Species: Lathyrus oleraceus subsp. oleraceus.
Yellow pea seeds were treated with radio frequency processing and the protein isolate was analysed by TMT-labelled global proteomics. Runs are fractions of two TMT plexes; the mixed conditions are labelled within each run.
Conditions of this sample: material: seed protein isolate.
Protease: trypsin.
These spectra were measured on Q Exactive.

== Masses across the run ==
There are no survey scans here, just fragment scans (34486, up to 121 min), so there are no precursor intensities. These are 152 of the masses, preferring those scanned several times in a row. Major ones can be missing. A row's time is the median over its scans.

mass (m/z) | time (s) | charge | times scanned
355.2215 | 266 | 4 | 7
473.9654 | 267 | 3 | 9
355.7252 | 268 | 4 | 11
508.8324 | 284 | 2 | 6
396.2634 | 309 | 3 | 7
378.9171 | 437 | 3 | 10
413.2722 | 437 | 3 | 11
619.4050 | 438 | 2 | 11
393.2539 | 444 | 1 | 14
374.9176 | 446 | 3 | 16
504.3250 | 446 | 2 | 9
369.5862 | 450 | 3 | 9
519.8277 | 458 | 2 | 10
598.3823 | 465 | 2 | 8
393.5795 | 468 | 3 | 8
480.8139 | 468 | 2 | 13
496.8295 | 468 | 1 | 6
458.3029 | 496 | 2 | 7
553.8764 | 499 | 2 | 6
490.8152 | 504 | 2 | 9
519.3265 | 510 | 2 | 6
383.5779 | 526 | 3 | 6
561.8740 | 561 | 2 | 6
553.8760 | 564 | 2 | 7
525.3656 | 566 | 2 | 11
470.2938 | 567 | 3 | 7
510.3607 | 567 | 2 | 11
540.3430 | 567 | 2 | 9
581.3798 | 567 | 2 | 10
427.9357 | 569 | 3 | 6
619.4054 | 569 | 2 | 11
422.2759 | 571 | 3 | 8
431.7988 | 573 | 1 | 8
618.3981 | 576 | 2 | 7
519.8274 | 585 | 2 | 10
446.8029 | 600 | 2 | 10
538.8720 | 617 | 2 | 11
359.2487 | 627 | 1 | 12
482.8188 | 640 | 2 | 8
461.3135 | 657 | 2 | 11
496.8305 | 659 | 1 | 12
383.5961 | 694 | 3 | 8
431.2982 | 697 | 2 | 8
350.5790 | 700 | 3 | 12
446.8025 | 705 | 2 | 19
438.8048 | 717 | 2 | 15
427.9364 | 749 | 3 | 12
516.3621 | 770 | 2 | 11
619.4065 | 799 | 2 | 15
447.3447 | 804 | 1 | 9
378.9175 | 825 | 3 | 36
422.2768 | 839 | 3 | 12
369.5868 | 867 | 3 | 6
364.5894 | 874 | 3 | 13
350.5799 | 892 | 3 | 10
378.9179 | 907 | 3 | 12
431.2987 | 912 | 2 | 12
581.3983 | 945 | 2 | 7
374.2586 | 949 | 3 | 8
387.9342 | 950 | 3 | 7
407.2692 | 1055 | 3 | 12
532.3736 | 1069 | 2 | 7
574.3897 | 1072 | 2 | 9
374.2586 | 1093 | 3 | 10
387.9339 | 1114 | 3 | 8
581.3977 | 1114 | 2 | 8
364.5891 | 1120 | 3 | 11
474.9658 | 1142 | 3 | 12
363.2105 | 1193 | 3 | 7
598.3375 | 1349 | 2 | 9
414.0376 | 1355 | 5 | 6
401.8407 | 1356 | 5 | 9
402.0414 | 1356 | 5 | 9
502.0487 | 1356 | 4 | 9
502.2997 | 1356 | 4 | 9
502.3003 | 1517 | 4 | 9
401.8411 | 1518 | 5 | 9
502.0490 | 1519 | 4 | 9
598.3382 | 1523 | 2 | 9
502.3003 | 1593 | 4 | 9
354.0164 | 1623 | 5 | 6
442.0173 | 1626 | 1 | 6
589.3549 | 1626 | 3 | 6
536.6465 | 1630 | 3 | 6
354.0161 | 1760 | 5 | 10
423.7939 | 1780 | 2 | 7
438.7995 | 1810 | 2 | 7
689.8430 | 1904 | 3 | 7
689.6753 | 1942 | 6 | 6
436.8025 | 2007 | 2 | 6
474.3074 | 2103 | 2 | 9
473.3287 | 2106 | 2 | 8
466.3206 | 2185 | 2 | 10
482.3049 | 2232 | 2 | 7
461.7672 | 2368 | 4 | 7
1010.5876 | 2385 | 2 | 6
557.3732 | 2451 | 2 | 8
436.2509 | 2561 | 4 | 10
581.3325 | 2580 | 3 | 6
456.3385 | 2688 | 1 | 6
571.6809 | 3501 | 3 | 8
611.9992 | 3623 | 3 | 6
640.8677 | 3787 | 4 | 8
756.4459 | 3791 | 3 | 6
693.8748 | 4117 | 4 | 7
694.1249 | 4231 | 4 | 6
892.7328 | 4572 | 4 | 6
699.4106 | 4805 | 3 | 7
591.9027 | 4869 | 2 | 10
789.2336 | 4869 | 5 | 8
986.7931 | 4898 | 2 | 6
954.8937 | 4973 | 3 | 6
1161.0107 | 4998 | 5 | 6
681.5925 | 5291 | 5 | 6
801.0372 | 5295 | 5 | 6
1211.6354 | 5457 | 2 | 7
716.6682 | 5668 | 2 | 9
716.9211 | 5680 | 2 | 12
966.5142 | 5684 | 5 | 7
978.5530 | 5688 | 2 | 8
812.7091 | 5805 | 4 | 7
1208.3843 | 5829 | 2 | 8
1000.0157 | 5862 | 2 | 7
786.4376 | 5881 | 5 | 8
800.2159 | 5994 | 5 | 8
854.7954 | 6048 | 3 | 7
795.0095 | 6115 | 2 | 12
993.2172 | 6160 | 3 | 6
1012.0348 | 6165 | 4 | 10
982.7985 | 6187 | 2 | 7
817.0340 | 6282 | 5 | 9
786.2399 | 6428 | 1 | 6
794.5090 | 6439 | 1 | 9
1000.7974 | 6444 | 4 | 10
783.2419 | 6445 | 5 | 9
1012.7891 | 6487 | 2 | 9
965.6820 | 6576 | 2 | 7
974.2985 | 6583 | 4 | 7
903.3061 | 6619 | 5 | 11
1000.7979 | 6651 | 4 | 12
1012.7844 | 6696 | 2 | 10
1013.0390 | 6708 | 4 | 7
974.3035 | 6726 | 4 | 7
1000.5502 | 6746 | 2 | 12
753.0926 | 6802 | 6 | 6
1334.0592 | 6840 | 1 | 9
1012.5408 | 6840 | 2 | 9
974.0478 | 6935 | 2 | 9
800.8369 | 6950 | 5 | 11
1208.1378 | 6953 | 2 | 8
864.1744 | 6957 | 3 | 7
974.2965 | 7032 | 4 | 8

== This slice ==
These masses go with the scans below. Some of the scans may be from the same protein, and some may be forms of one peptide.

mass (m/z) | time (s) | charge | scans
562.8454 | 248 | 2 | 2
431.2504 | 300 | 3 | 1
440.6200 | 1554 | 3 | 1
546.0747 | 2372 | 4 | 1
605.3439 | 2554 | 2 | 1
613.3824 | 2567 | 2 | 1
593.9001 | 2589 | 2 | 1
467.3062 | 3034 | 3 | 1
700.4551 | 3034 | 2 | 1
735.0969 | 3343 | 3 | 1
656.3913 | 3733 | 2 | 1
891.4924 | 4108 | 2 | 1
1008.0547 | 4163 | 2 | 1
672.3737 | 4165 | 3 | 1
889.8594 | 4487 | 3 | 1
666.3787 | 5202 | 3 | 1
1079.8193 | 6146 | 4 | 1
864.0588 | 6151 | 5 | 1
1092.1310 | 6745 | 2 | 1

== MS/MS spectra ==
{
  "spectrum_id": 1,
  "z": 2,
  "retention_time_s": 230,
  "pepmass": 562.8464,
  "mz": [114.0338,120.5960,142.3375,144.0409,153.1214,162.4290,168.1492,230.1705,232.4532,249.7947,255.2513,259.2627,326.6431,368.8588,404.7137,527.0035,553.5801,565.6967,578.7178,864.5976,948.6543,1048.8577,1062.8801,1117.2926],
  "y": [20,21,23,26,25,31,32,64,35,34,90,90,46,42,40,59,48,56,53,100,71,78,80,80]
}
Putative peptide: none found

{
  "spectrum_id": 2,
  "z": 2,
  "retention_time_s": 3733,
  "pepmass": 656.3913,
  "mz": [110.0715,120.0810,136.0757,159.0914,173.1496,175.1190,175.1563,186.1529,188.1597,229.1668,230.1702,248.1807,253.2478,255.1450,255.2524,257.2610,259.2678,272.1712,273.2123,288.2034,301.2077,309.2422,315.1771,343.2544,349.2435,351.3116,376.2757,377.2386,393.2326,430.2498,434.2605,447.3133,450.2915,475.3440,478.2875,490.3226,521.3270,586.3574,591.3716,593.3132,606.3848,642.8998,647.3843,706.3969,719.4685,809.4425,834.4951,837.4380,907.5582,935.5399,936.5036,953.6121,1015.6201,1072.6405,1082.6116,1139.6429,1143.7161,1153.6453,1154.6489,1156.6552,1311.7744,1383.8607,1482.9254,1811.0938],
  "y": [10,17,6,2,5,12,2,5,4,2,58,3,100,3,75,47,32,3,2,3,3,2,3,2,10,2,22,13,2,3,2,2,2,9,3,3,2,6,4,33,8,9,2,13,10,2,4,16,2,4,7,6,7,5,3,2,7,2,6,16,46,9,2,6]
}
Putative peptide: (+229.16)-FTDLMVK(+229.16) (very high, 99%)
Matched peaks: [(376.2757, "y1 +K(+229.16)"), (475.3440, "y2 +V"), (606.3848, "y3 +M"), (719.4685, "y4 +L"), (834.4951, "y5 +D"), (935.5399, "y6 +T"), (377.2386, "b1 +(+229.16)-F"), (478.2875, "b2 +T"), (593.3132, "b3 +D"), (706.3969, "b4 +L"), (837.4380, "b5 +M"), (936.5036, "b6 +V"), (349.2435, "a1"), (450.2915, "a2"), (809.4425, "a5"), (647.3843, "prec-18^2"), (1311.7744, "prec"), (120.0810, "imm. F"), (230.1702, "intact tag")]

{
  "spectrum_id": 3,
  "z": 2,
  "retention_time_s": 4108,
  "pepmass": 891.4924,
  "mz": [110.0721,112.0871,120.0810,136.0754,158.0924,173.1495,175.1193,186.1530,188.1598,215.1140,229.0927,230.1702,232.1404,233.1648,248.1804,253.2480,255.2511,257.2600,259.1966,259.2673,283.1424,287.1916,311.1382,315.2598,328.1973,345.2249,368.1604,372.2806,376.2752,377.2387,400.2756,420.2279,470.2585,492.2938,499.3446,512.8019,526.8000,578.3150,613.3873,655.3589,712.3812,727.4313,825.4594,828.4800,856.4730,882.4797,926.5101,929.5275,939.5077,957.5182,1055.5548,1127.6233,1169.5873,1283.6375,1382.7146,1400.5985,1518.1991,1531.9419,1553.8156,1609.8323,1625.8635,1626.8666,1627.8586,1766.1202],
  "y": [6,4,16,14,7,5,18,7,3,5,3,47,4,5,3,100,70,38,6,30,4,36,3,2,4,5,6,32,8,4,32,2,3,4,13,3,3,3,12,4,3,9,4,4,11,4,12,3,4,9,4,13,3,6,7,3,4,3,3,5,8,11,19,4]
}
Putative peptide: (+229.16)-GIVNNETLGYFIGR (very high, 99%)
Matched peaks: [(175.1193, "y1 +R"), (232.1404, "y2 +G"), (345.2249, "y3 +I"), (492.2938, "y4 +F"), (655.3589, "y5 +Y"), (712.3812, "y6 +G"), (825.4594, "y7 +L"), (926.5101, "y8 +T"), (1055.5548, "y9 +E"), (1169.5873, "y10 +N"), (1283.6375, "y11 +N"), (1382.7146, "y12 +V"), (287.1916, "b1 +(+229.16)-G"), (400.2756, "b2 +I"), (499.3446, "b3 +V"), (613.3873, "b4 +N"), (727.4313, "b5 +N"), (856.4730, "b6 +E"), (957.5182, "b7 +T"), (1127.6233, "b9 +LG"), (158.0924, "y1-17"), (215.1140, "y2-17"), (328.1973, "y3-17"), (939.5077, "b7-18"), (259.1966, "a1"), (372.2806, "a2"), (828.4800, "a6"), (929.5275, "a7"), (882.4797, "prec-18^2"), (229.0927, "internal-NN"), (283.1424, "internal-YF-28"), (311.1382, "internal-YF"), (368.1604, "internal-GYF"), (112.0871, "imm. R-17"), (120.0810, "imm. F"), (136.0754, "imm. Y"), (230.1702, "intact tag")]

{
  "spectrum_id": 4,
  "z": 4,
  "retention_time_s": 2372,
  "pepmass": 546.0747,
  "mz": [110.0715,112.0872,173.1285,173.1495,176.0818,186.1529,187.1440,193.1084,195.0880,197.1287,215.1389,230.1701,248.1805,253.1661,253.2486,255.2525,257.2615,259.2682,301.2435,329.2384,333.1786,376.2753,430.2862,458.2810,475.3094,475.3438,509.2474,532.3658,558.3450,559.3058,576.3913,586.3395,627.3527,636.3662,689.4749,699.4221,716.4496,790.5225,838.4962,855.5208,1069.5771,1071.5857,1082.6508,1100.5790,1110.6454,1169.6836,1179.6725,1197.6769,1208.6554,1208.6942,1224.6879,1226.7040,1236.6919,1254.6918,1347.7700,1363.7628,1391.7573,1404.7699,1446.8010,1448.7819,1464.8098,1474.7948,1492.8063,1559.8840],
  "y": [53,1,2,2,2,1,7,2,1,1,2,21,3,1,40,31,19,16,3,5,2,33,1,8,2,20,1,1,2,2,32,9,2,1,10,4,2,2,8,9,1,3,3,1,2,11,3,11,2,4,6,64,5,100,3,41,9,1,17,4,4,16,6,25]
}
Putative peptide: (+229.16)-VEQLRPGTSGHTLTVK(+229.16) (very high, 99%)
Matched peaks: [(376.2753, "y1 +K(+229.16)"), (475.3438, "y2 +V"), (576.3913, "y3 +T"), (689.4749, "y4 +L"), (790.5225, "y5 +T"), (329.2384, "b1 +(+229.16)-V"), (458.2810, "b2 +E"), (586.3395, "b3 +Q"), (699.4221, "b4 +L"), (855.5208, "b5 +R"), (1110.6454, "b8 +PGT"), (1197.6769, "b9 +S"), (1254.6918, "b10 +G"), (1391.7573, "b11 +H"), (1492.8063, "b12 +T"), (838.4962, "b5-17"), (1179.6725, "b9-18"), (1236.6919, "b10-18"), (1474.7948, "b12-18"), (301.2435, "a1"), (430.2862, "a2"), (558.3450, "a3"), (1082.6508, "a8"), (1169.6836, "a9"), (1226.7040, "a10"), (1363.7628, "a11"), (1464.8098, "a12"), (187.1440, "internal-TL-28"), (195.0880, "internal-GH"), (197.1287, "internal-TL-18"), (215.1389, "internal-TL"), (110.0715, "imm. H"), (112.0872, "imm. R-17"), (230.1701, "intact tag")]

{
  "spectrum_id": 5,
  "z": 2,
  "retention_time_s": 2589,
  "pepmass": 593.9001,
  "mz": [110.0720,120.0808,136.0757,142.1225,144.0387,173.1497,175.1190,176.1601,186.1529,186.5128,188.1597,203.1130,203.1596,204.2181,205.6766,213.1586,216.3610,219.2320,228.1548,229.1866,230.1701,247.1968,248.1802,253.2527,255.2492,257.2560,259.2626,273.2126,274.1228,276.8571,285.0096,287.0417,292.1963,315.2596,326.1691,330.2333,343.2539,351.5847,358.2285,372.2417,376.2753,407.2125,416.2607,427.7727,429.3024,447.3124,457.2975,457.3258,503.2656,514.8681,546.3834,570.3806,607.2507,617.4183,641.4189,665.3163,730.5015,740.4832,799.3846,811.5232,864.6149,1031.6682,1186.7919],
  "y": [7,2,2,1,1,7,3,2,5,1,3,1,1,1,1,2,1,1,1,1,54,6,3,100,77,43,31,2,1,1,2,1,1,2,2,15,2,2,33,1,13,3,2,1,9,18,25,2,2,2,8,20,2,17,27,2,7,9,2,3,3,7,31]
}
Putative peptide: (+229.16)-QVIAVAK(+229.16) (very high, 99%)
Matched peaks: [(376.2753, "y1 +K(+229.16)"), (447.3124, "y2 +A"), (546.3834, "y3 +V"), (617.4183, "y4 +A"), (730.5015, "y5 +I"), (358.2285, "b1 +(+229.16)-Q"), (457.2975, "b2 +V"), (570.3806, "b3 +I"), (641.4189, "b4 +A"), (740.4832, "b5 +V"), (811.5232, "b6 +A"), (330.2333, "a1"), (429.3024, "a2"), (1186.7919, "prec"), (230.1701, "intact tag")]

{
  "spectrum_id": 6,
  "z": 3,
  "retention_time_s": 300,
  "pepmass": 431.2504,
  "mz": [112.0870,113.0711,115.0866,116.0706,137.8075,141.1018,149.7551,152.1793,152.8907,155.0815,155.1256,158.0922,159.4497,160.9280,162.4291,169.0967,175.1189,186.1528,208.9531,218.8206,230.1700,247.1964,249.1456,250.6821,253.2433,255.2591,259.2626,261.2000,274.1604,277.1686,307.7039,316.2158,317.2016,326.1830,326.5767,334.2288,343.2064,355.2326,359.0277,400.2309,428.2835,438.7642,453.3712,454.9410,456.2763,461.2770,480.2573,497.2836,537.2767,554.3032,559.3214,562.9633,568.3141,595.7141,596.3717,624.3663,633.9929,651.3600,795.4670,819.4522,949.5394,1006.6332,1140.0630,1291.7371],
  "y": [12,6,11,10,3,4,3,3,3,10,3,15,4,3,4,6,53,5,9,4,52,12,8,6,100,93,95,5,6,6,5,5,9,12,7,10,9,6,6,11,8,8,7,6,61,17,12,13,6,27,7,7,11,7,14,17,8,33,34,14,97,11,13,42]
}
Putative peptide: (+229.16)-SRPAPGPGPAR (high, 90%)
Matched peaks: [(175.1189, "y1 +R"), (343.2064, "y3 +PA"), (400.2309, "y4 +G"), (497.2836, "y5 +P"), (249.1456, "y5^2"), (554.3032, "y6 +G"), (651.3600, "y7 +P"), (326.1830, "y7^2"), (819.4522, "y9 +PA"), (317.2016, "b1 +(+229.16)-S"), (795.4670, "b6"), (949.5394, "b8 +PG"), (559.3214, "b10^2 +PA"), (158.0922, "y1-17"), (480.2573, "y5-17"), (537.2767, "y6-17"), (456.2763, "b2-17"), (277.1686, "b3-17^2"), (624.3663, "b4-17"), (1291.7371, "prec"), (112.0870, "imm. R-17"), (230.1700, "intact tag")]

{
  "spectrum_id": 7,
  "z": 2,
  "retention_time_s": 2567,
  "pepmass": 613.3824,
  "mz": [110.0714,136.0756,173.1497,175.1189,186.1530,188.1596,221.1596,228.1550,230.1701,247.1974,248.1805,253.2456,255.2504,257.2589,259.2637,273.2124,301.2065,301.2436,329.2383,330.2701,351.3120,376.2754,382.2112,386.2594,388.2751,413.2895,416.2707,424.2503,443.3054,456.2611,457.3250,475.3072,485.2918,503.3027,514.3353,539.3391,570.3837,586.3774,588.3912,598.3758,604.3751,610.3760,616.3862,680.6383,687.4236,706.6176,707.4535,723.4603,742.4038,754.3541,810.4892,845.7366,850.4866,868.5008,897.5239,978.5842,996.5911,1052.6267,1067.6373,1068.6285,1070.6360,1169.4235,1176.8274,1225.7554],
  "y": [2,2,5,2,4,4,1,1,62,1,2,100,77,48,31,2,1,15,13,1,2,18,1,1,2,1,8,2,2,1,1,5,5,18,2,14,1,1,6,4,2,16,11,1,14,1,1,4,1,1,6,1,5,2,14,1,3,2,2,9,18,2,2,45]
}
Putative peptide: (+229.16)-VSSIAYK(+229.16) (very high, 99%)
Matched peaks: [(376.2754, "y1 +K(+229.16)"), (539.3391, "y2 +Y"), (610.3760, "y3 +A"), (723.4603, "y4 +I"), (810.4892, "y5 +S"), (897.5239, "y6 +S"), (329.2383, "b1 +(+229.16)-V"), (416.2707, "b2 +S"), (503.3027, "b3 +S"), (616.3862, "b4 +I"), (687.4236, "b5 +A"), (850.4866, "b6 +Y"), (485.2918, "b3-18"), (598.3758, "b4-18"), (301.2436, "a1"), (388.2751, "a2"), (475.3072, "a3"), (588.3912, "a4"), (604.3751, "prec-18^2"), (1225.7554, "prec"), (136.0756, "imm. Y"), (230.1701, "intact tag")]

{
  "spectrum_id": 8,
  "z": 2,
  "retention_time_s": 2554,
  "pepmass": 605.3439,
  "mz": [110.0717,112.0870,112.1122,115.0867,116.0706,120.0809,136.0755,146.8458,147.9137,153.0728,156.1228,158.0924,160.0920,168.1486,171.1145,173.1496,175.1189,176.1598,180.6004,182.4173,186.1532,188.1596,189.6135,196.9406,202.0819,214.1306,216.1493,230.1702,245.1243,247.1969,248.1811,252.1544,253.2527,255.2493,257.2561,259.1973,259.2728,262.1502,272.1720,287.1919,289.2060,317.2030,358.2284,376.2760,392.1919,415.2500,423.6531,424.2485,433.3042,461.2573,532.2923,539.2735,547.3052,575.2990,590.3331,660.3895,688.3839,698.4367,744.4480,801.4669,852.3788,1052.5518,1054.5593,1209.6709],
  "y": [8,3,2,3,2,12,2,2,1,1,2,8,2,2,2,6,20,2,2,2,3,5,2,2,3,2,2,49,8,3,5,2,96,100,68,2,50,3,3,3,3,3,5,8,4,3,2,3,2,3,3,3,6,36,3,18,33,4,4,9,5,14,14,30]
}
Putative peptide: (+229.16)-GSSNLIFSR (high, 90%)
Matched peaks: [(175.1189, "y1 +R"), (262.1502, "y2 +S"), (287.1919, "b1 +(+229.16)-G"), (461.2573, "b3 +SS"), (575.2990, "b4 +N"), (688.3839, "b5 +L"), (801.4669, "b6 +I"), (158.0924, "y1-17"), (245.1243, "y2-17"), (392.1919, "y3-17"), (259.1973, "a1"), (547.3052, "a4"), (660.3895, "a5"), (112.0870, "imm. R-17"), (120.0809, "imm. F"), (230.1702, "intact tag")]

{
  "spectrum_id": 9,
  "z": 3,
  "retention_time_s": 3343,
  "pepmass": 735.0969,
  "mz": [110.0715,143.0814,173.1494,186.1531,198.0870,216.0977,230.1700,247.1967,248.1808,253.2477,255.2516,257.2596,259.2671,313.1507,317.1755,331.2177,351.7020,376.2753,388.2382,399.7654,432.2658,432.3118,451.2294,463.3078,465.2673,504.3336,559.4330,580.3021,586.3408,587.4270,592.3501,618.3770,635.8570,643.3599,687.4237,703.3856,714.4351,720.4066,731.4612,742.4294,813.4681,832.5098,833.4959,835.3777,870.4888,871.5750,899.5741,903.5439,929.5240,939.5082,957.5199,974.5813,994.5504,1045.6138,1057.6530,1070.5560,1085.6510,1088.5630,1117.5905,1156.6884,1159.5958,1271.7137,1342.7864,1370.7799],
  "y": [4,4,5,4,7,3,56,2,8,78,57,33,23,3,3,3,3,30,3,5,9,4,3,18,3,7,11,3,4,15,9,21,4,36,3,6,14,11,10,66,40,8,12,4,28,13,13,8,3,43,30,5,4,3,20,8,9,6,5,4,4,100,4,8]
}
Putative peptide: (+229.16)-K(+229.16)PNTWADVLQESK(+229.16) (very high, 99%)
Matched peaks: [(376.2753, "y1 +K(+229.16)"), (463.3078, "y2 +S"), (592.3501, "y3 +E"), (720.4066, "y4 +Q"), (833.4959, "y5 +L"), (703.3856, "y10^2"), (587.4270, "b1 +(+229.16)-K(+229.16)"), (399.7654, "b3^2 +PN"), (899.5741, "b4 +T"), (1085.6510, "b5 +W"), (1156.6884, "b6 +A"), (1271.7137, "b7 +D"), (1370.7799, "b8 +V"), (351.7020, "y4-18^2"), (559.4330, "a1"), (871.5750, "a4"), (1057.6530, "a5"), (1342.7864, "a8"), (313.1507, "internal-PNT"), (230.1700, "intact tag")]
Likely co-fragmented peptide: (+229.16)-TTPGGVAGSMAAAATLNQK(+229.16), charge 3, m/z 735.41; its peaks: b2 432.2658, y2 504.3336, b4 586.3408, y3 618.3770, b5 643.3599, y4 731.4612, b6 742.4294, b7 813.4681, y5 832.5098, b8 870.4888, y6 903.5439, b9 957.5199, y7 974.5813, y8 1045.6138, b10 1088.5630, b11 1159.5958

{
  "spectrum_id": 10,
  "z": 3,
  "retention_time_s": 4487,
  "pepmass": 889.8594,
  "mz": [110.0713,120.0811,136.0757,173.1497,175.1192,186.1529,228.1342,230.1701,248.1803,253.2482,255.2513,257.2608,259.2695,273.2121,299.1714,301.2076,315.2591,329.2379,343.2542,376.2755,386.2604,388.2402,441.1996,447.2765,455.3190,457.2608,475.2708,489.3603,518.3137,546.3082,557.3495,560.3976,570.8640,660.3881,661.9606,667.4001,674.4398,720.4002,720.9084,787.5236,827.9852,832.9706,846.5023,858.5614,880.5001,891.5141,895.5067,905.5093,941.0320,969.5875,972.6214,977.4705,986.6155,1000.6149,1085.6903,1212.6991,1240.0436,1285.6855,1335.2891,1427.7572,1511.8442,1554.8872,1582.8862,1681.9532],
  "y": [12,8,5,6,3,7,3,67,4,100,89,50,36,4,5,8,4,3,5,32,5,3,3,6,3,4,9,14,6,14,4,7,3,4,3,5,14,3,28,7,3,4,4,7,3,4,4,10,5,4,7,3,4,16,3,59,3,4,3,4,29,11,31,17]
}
Putative peptide: (+229.16)-ASSAPK(+229.16)PDIDAAVQALNALK(+229.16) (very high, 99%)
Matched peaks: [(376.2755, "y1 +K(+229.16)"), (489.3603, "y2 +L"), (560.3976, "y3 +A"), (674.4398, "y4 +N"), (787.5236, "y5 +L"), (858.5614, "y6 +A"), (986.6155, "y7 +Q"), (1085.6903, "y8 +V"), (301.2076, "b1 +(+229.16)-A"), (388.2402, "b2 +S"), (475.2708, "b3 +S"), (546.3082, "b4 +A"), (1000.6149, "b6 +PK(+229.16)"), (1212.6991, "b8 +PD"), (720.9084, "b10^2 +ID"), (1511.8442, "b11 +A"), (1582.8862, "b12 +A"), (1681.9532, "b13 +V"), (905.5093, "b14^2 +Q"), (941.0320, "b15^2 +A"), (969.5875, "y7-17"), (457.2608, "b3-18"), (832.9706, "b13-17^2"), (273.2121, "a1"), (447.2765, "a3"), (518.3137, "a4"), (972.6214, "a6"), (1554.8872, "a12"), (228.1342, "internal-VQ"), (299.1714, "internal-AVQ"), (441.1996, "internal-PDID"), (455.3190, "internal-PK(+229.16)"), (667.4001, "internal-PK(+229.16)PD"), (895.5067, "internal-PK(+229.16)PDID"), (230.1701, "intact tag")]

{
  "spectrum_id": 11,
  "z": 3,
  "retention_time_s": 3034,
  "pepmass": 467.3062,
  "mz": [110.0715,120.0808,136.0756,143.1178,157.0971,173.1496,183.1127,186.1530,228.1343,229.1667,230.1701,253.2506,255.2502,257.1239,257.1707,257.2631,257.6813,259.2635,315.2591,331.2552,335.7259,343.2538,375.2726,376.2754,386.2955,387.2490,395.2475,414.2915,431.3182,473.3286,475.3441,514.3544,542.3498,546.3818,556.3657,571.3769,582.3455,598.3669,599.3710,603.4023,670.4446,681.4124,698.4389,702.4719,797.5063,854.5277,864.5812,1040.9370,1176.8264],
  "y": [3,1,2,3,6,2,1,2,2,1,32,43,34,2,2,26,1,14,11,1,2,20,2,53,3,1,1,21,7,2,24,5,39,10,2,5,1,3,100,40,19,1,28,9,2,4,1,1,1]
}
Putative peptide: (+229.16)-IAQGVVGAVK(+229.16) (very high, 99%)
Matched peaks: [(376.2754, "y1 +K(+229.16)"), (475.3441, "y2 +V"), (546.3818, "y3 +A"), (603.4023, "y4 +G"), (702.4719, "y5 +V"), (343.2538, "b1 +(+229.16)-I"), (414.2915, "b2 +A"), (542.3498, "b3 +Q"), (599.3710, "b4 +G"), (698.4389, "b5 +V"), (797.5063, "b6 +V"), (854.5277, "b7 +G"), (582.3455, "b4-17"), (681.4124, "b5-17"), (315.2591, "a1"), (386.2955, "a2"), (514.3544, "a3"), (571.3769, "a4"), (670.4446, "a5"), (157.0971, "internal-GV"), (228.1343, "internal-VGA"), (257.1239, "internal-AQG"), (230.1701, "intact tag")]

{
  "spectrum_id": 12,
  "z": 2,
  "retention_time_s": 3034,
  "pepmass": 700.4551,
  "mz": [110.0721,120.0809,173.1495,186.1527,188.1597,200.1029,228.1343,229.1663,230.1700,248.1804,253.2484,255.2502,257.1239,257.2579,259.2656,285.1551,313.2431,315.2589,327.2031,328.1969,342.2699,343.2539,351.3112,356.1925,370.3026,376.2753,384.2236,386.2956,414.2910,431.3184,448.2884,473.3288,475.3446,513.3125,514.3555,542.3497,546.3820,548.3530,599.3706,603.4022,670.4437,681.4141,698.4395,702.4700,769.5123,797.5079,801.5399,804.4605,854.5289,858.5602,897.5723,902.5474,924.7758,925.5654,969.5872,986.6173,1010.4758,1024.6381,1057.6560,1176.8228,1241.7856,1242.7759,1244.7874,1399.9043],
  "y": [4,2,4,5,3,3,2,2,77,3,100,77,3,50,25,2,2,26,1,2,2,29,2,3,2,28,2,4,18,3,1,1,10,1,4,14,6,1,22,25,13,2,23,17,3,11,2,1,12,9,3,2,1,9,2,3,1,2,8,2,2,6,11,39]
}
Same neutral mass as scan 11, in a different charge state and at about the same time. Shared peaks include that scan's b5, b6, b7, y1, y2, y3, y4 and y5.
Putative peptide: (+229.16)-IAQGVVGAVK(+229.16) (very high, 99%)
Matched peaks: [(376.2753, "y1 +K(+229.16)"), (475.3446, "y2 +V"), (546.3820, "y3 +A"), (603.4022, "y4 +G"), (702.4700, "y5 +V"), (801.5399, "y6 +V"), (858.5602, "y7 +G"), (986.6173, "y8 +Q"), (1057.6560, "y9 +A"), (343.2539, "b1 +(+229.16)-I"), (414.2910, "b2 +A"), (542.3497, "b3 +Q"), (599.3706, "b4 +G"), (698.4395, "b5 +V"), (797.5079, "b6 +V"), (854.5289, "b7 +G"), (925.5654, "b8 +A"), (1024.6381, "b9 +V"), (969.5872, "y8-17"), (681.4141, "b5-17"), (315.2589, "a1"), (386.2956, "a2"), (514.3555, "a3"), (670.4437, "a5"), (769.5123, "a6"), (897.5723, "a8"), (1399.9043, "prec"), (228.1343, "internal-VGA"), (257.1239, "internal-AQG"), (285.1551, "internal-QGV"), (327.2031, "internal-VVGA"), (356.1925, "internal-AQGV"), (384.2236, "internal-QGVV"), (230.1700, "intact tag")]

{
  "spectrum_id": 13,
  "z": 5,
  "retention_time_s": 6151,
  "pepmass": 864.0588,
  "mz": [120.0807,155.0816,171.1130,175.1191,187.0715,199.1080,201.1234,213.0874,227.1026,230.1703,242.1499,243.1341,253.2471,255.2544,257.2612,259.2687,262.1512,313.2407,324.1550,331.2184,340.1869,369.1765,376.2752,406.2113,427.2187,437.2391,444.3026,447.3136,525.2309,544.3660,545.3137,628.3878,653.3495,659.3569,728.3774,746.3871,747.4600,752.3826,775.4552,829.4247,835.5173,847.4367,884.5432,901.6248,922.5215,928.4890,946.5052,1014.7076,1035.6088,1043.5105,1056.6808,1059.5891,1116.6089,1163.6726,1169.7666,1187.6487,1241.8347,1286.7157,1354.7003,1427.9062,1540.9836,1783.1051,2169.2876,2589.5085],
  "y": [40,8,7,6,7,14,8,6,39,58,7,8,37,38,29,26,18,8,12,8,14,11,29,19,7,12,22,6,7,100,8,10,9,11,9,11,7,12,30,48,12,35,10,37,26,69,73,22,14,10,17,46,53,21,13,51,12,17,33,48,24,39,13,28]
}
Putative peptide: (+229.16)-TIPSFFIQPPEILSDLAPGSGPEPEIPTIDLSTLHDSR (high, 90%)
Matched peaks: [(175.1191, "y1 +R"), (262.1512, "y2 +S"), (728.3774, "y6"), (928.4890, "y8 +LS"), (1043.5105, "y9 +D"), (1354.7003, "y12 +PTI"), (847.4367, "y15^2 +PEI"), (331.2184, "b1 +(+229.16)-T"), (444.3026, "b2 +I"), (628.3878, "b4 +PS"), (775.4552, "b5 +F"), (922.5215, "b6 +F"), (1035.6088, "b7 +I"), (1163.6726, "b8 +Q"), (747.4600, "a5"), (324.1550, "internal-PPE"), (340.1869, "internal-PEI"), (427.2187, "internal-PTID"), (437.2391, "internal-PPEI"), (525.2309, "internal-PGSGPE"), (120.0807, "imm. F"), (230.1703, "intact tag")]

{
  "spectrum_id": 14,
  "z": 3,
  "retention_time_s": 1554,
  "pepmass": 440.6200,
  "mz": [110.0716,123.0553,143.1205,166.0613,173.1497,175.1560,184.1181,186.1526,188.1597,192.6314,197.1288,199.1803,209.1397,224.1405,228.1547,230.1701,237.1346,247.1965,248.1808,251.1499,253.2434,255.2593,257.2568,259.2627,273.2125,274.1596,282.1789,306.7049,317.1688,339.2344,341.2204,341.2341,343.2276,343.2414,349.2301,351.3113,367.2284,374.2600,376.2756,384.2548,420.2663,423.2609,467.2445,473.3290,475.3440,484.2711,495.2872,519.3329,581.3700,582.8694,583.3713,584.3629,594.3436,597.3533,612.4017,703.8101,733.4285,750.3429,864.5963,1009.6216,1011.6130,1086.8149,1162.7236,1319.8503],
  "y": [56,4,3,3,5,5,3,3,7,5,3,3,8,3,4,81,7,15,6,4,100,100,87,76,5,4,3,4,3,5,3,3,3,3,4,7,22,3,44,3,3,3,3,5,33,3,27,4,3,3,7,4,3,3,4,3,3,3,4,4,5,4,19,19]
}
Putative peptide: no confident match

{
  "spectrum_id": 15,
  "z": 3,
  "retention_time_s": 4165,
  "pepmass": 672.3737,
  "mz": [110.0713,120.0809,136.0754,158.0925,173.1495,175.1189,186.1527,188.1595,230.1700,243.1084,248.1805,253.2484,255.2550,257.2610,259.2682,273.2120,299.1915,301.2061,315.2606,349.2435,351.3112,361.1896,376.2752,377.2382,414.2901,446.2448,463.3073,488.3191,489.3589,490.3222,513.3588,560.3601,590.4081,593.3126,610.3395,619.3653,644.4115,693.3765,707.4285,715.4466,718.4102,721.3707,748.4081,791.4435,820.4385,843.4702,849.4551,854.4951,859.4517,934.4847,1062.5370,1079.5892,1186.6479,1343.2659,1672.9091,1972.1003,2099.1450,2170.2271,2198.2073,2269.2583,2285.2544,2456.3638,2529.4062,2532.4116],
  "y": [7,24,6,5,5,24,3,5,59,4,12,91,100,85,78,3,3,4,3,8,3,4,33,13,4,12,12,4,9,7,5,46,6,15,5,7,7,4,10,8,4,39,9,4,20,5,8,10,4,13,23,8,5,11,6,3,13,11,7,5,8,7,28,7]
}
Putative peptide: (+229.16)-SEFQVNQVFFPSK(+229.16) (very high, 99%)
Matched peaks: [(376.2752, "y1 +K(+229.16)"), (463.3073, "y2 +S"), (560.3601, "y3 +P"), (707.4285, "y4 +F"), (854.4951, "y5 +F"), (446.2448, "b2 +(+229.16)-SE"), (593.3126, "b3 +F"), (721.3707, "b4 +Q"), (820.4385, "b5 +V"), (934.4847, "b6 +N"), (1062.5370, "b7 +Q"), (693.3765, "a4"), (120.0809, "imm. F"), (230.1700, "intact tag")]

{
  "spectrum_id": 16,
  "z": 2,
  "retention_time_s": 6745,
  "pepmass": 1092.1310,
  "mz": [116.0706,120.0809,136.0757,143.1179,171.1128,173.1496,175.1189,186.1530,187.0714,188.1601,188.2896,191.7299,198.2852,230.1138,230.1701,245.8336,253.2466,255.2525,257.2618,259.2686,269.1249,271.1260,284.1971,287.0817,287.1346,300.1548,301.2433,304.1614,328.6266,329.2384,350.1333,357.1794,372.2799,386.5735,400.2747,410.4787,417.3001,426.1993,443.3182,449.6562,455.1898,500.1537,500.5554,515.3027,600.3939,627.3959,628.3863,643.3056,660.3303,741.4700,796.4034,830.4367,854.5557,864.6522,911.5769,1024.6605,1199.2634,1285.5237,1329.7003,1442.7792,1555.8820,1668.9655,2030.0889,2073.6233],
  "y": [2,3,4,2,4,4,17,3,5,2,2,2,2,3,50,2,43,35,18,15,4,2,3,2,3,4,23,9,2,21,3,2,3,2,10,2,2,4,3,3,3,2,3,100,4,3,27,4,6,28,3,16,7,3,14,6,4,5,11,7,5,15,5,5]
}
Putative peptide: (+229.16)-VADILLGLLSEGLGLGEER (very high, 99%)
Matched peaks: [(175.1189, "y1 +R"), (304.1614, "y2 +E"), (660.3303, "y6"), (830.4367, "y8 +GL"), (1329.7003, "y13"), (1442.7792, "y14 +L"), (1555.8820, "y15 +L"), (1668.9655, "y16 +I"), (329.2384, "b1 +(+229.16)-V"), (400.2747, "b2 +A"), (515.3027, "b3 +D"), (628.3863, "b4 +I"), (741.4700, "b5 +L"), (854.5557, "b6 +L"), (911.5769, "b7 +G"), (1024.6605, "b8 +L"), (287.1346, "y2-17"), (643.3056, "y6-17"), (301.2433, "a1"), (372.2799, "a2"), (600.3939, "a4"), (143.1179, "internal-LG-28"), (171.1128, "internal-LG"), (187.0714, "internal-AD"), (284.1971, "internal-LLG"), (300.1548, "internal-ADI"), (357.1794, "internal-EGLG"), (230.1701, "intact tag")]

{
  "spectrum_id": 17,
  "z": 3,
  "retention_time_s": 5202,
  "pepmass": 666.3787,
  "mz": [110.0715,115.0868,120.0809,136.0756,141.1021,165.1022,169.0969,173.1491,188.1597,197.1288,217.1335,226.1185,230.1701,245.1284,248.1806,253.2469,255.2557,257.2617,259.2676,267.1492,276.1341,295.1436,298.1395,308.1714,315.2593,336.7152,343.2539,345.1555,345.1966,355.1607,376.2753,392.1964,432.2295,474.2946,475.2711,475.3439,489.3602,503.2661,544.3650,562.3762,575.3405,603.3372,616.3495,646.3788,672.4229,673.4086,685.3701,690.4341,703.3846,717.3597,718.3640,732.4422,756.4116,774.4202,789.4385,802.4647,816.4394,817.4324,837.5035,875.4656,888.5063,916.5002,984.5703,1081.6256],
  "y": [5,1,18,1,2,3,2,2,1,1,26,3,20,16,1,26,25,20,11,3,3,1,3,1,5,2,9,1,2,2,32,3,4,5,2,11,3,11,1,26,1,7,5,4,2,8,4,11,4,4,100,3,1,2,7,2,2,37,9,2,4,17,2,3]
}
Putative peptide: (+229.16)-LMEDVVPFFQSVK(+229.16) (very high, 99%)
Matched peaks: [(376.2753, "y1 +K(+229.16)"), (475.3439, "y2 +V"), (562.3762, "y3 +S"), (690.4341, "y4 +Q"), (837.5035, "y5 +F"), (984.5703, "y6 +F"), (1081.6256, "y7 +P"), (343.2539, "b1 +(+229.16)-L"), (474.2946, "b2 +M"), (603.3372, "b3 +E"), (718.3640, "b4 +D"), (817.4324, "b5 +V"), (916.5002, "b6 +V"), (544.3650, "y3-18"), (672.4229, "y4-18"), (673.4086, "y4-17"), (336.7152, "y4-18^2"), (315.2593, "a1"), (575.3405, "a3"), (789.4385, "a5"), (888.5063, "a6"), (197.1288, "internal-VP"), (217.1335, "internal-PF-28"), (245.1284, "internal-PF"), (267.1492, "internal-FF-28"), (276.1341, "internal-FQ"), (295.1436, "internal-FF"), (392.1964, "internal-PFF"), (120.0809, "imm. F"), (230.1701, "intact tag")]

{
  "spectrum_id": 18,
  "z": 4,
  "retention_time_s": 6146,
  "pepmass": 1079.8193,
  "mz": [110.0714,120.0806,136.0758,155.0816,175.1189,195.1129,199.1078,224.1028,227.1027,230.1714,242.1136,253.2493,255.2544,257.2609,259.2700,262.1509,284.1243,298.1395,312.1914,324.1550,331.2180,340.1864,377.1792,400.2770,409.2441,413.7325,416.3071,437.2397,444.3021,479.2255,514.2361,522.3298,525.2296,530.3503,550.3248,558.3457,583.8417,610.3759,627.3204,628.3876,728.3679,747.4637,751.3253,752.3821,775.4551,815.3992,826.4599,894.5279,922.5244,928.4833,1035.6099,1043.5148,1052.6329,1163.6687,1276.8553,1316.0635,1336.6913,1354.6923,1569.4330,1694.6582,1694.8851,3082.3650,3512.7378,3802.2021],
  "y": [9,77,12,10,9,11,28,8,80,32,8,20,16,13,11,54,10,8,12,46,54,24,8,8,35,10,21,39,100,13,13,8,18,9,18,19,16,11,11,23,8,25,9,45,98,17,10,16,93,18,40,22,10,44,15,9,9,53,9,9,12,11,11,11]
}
The same neutral mass as scan 13, in a different charge state and at about the same time. Recurring here: scan 13's b7, b8, y1, y2, y6, y8, y9 and y12.
Putative peptide: (+229.16)-TIPSFFIQPPEILSDLAPGSGPEPEIPTIDLSTLHDSR (high, 90%)
Matched peaks: [(175.1189, "y1 +R"), (262.1509, "y2 +S"), (377.1792, "y3 +D"), (514.2361, "y4 +H"), (627.3204, "y5 +L"), (728.3679, "y6 +T"), (815.3992, "y7 +S"), (928.4833, "y8 +L"), (1043.5148, "y9 +D"), (1354.6923, "y12 +PTI"), (331.2180, "b1 +(+229.16)-T"), (444.3021, "b2 +I"), (628.3876, "b4 +PS"), (775.4551, "b5 +F"), (922.5244, "b6 +F"), (1035.6099, "b7 +I"), (1163.6687, "b8 +Q"), (1336.6913, "y12-18"), (610.3759, "b4-18"), (416.3071, "a2"), (747.4637, "a5"), (894.5279, "a6"), (155.0816, "internal-PG"), (195.1129, "internal-PP"), (199.1078, "internal-PT"), (224.1028, "internal-PGS-18"), (227.1027, "internal-PE"), (242.1136, "internal-PGS"), (284.1243, "internal-GPE"), (312.1914, "internal-IPT"), (324.1550, "internal-PPE"), (340.1864, "internal-PEI"), (437.2397, "internal-PPEI"), (479.2255, "internal-PSFF"), (525.2296, "internal-PGSGPE"), (550.3248, "internal-PPEIL"), (110.0714, "imm. H"), (120.0806, "imm. F"), (230.1714, "intact tag")]

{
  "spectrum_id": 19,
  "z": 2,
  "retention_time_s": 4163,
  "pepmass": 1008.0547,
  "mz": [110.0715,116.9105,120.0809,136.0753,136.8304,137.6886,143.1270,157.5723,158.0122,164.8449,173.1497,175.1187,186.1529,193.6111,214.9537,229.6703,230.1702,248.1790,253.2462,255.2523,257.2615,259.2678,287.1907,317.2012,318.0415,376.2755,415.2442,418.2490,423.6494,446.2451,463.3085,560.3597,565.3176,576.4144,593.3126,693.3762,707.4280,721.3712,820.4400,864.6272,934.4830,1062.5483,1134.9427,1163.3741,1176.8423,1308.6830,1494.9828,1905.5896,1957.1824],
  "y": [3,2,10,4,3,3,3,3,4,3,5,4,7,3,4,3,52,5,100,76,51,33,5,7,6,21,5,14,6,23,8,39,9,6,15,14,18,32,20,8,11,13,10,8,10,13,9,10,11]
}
Same neutral mass as scan 15, at another charge and at about the same time. Recurring here: scan 15's b4, b5, b6, b7, y1, y2, y3 and y4.
Putative peptide: (+229.16)-SEFQVNQVFFPSK(+229.16) (very high, 99%)
Matched peaks: [(376.2755, "y1 +K(+229.16)"), (463.3085, "y2 +S"), (560.3597, "y3 +P"), (707.4280, "y4 +F"), (317.2012, "b1 +(+229.16)-S"), (446.2451, "b2 +E"), (593.3126, "b3 +F"), (721.3712, "b4 +Q"), (820.4400, "b5 +V"), (934.4830, "b6 +N"), (1062.5483, "b7 +Q"), (1308.6830, "b9 +VF"), (418.2490, "a2"), (565.3176, "a3"), (693.3762, "a4"), (120.0809, "imm. F"), (230.1702, "intact tag")]

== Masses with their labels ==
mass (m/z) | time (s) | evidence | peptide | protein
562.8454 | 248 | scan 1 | not assigned | -
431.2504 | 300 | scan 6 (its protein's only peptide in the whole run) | (+229.16)-SRPAPGPGPAR | THO complex subunit 4A (A0A9D4VV41) (rests on one peptide)
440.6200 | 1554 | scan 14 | not assigned | -
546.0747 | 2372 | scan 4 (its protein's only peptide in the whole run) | (+229.16)-VEQLRPGTSGHTLTVK(+229.16) | Single-stranded DNA binding protein Ssb-like OB fold domain-containing protein (A0A9D4XED1) (rests on one peptide)
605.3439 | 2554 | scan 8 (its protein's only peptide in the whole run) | (+229.16)-GSSNLIFSR | protein disulfide-isomerase (A0A9D4X5R9) (rests on one peptide)
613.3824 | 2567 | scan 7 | (+229.16)-VSSIAYK(+229.16) | Inosine-5'-monophosphate dehydrogenase (A0A9D4XX99)
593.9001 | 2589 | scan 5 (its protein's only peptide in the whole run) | (+229.16)-QVIAVAK(+229.16) | Developmentally-regulated GTP-binding protein 2 (A0A9D4XNY0) (rests on one peptide)
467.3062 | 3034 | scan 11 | (+229.16)-IAQGVVGAVK(+229.16) | Inosine-5'-monophosphate dehydrogenase (A0A9D4XX99)
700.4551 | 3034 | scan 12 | (+229.16)-IAQGVVGAVK(+229.16) | Inosine-5'-monophosphate dehydrogenase (A0A9D4XX99)
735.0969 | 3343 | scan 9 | (+229.16)-K(+229.16)PNTWADVLQESK(+229.16) | Prolyl endopeptidase (A0A9D4WH88)
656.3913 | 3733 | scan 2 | (+229.16)-FTDLMVK(+229.16) | glycine--tRNA ligase (A0A9D4Y4F8)
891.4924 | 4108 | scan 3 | (+229.16)-GIVNNETLGYFIGR | glycine--tRNA ligase (A0A9D4Y4F8)
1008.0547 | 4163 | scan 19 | (+229.16)-SEFQVNQVFFPSK(+229.16) | Prolyl endopeptidase (A0A9D4WH88)
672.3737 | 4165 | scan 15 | (+229.16)-SEFQVNQVFFPSK(+229.16) | Prolyl endopeptidase (A0A9D4WH88)
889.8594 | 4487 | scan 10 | (+229.16)-ASSAPK(+229.16)PDIDAAVQALNALK(+229.16) | glycine--tRNA ligase (A0A9D4Y4F8)
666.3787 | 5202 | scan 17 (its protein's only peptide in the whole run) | (+229.16)-LMEDVVPFFQSVK(+229.16) | UDP-arabinopyranose mutase (A0A9D5B3S8) (rests on one peptide)
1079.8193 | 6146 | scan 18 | (+229.16)-TIPSFFIQPPEILSDLAPGSGPEPEIPTIDLSTLHDSR | Fe2OG dioxygenase domain-containing protein (A0A9D4W1Y6)
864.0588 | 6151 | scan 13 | (+229.16)-TIPSFFIQPPEILSDLAPGSGPEPEIPTIDLSTLHDSR | Fe2OG dioxygenase domain-containing protein (A0A9D4W1Y6)
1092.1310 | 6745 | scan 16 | (+229.16)-VADILLGLLSEGLGLGEER | Fe2OG dioxygenase domain-containing protein (A0A9D4W1Y6)

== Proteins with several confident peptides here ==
- Scans 2, 3 and 10: 3 peptides of glycine--tRNA ligase (KIW84_036266, A0A9D4Y4F8). These scans cover residues 64-83, 184-190 and 386-399 of its 719 residues.
- Scans 7, 11 and 12: 2 peptides of Inosine-5'-monophosphate dehydrogenase (KIW84_032991, A0A9D4XX99). These scans cover residues 340-346 and 427-436 of its 502 residues.
- Scans 9, 15 and 19: 2 peptides of Prolyl endopeptidase (KIW84_050379, A0A9D4WH88). These scans cover residues 333-345 and 444-456 of its 728 residues.
- Scans 13, 16 and 18: 2 peptides of Fe2OG dioxygenase domain-containing protein (KIW84_061262, A0A9D4W1Y6). These scans cover residues 40-77 and 188-206 of its 364 residues.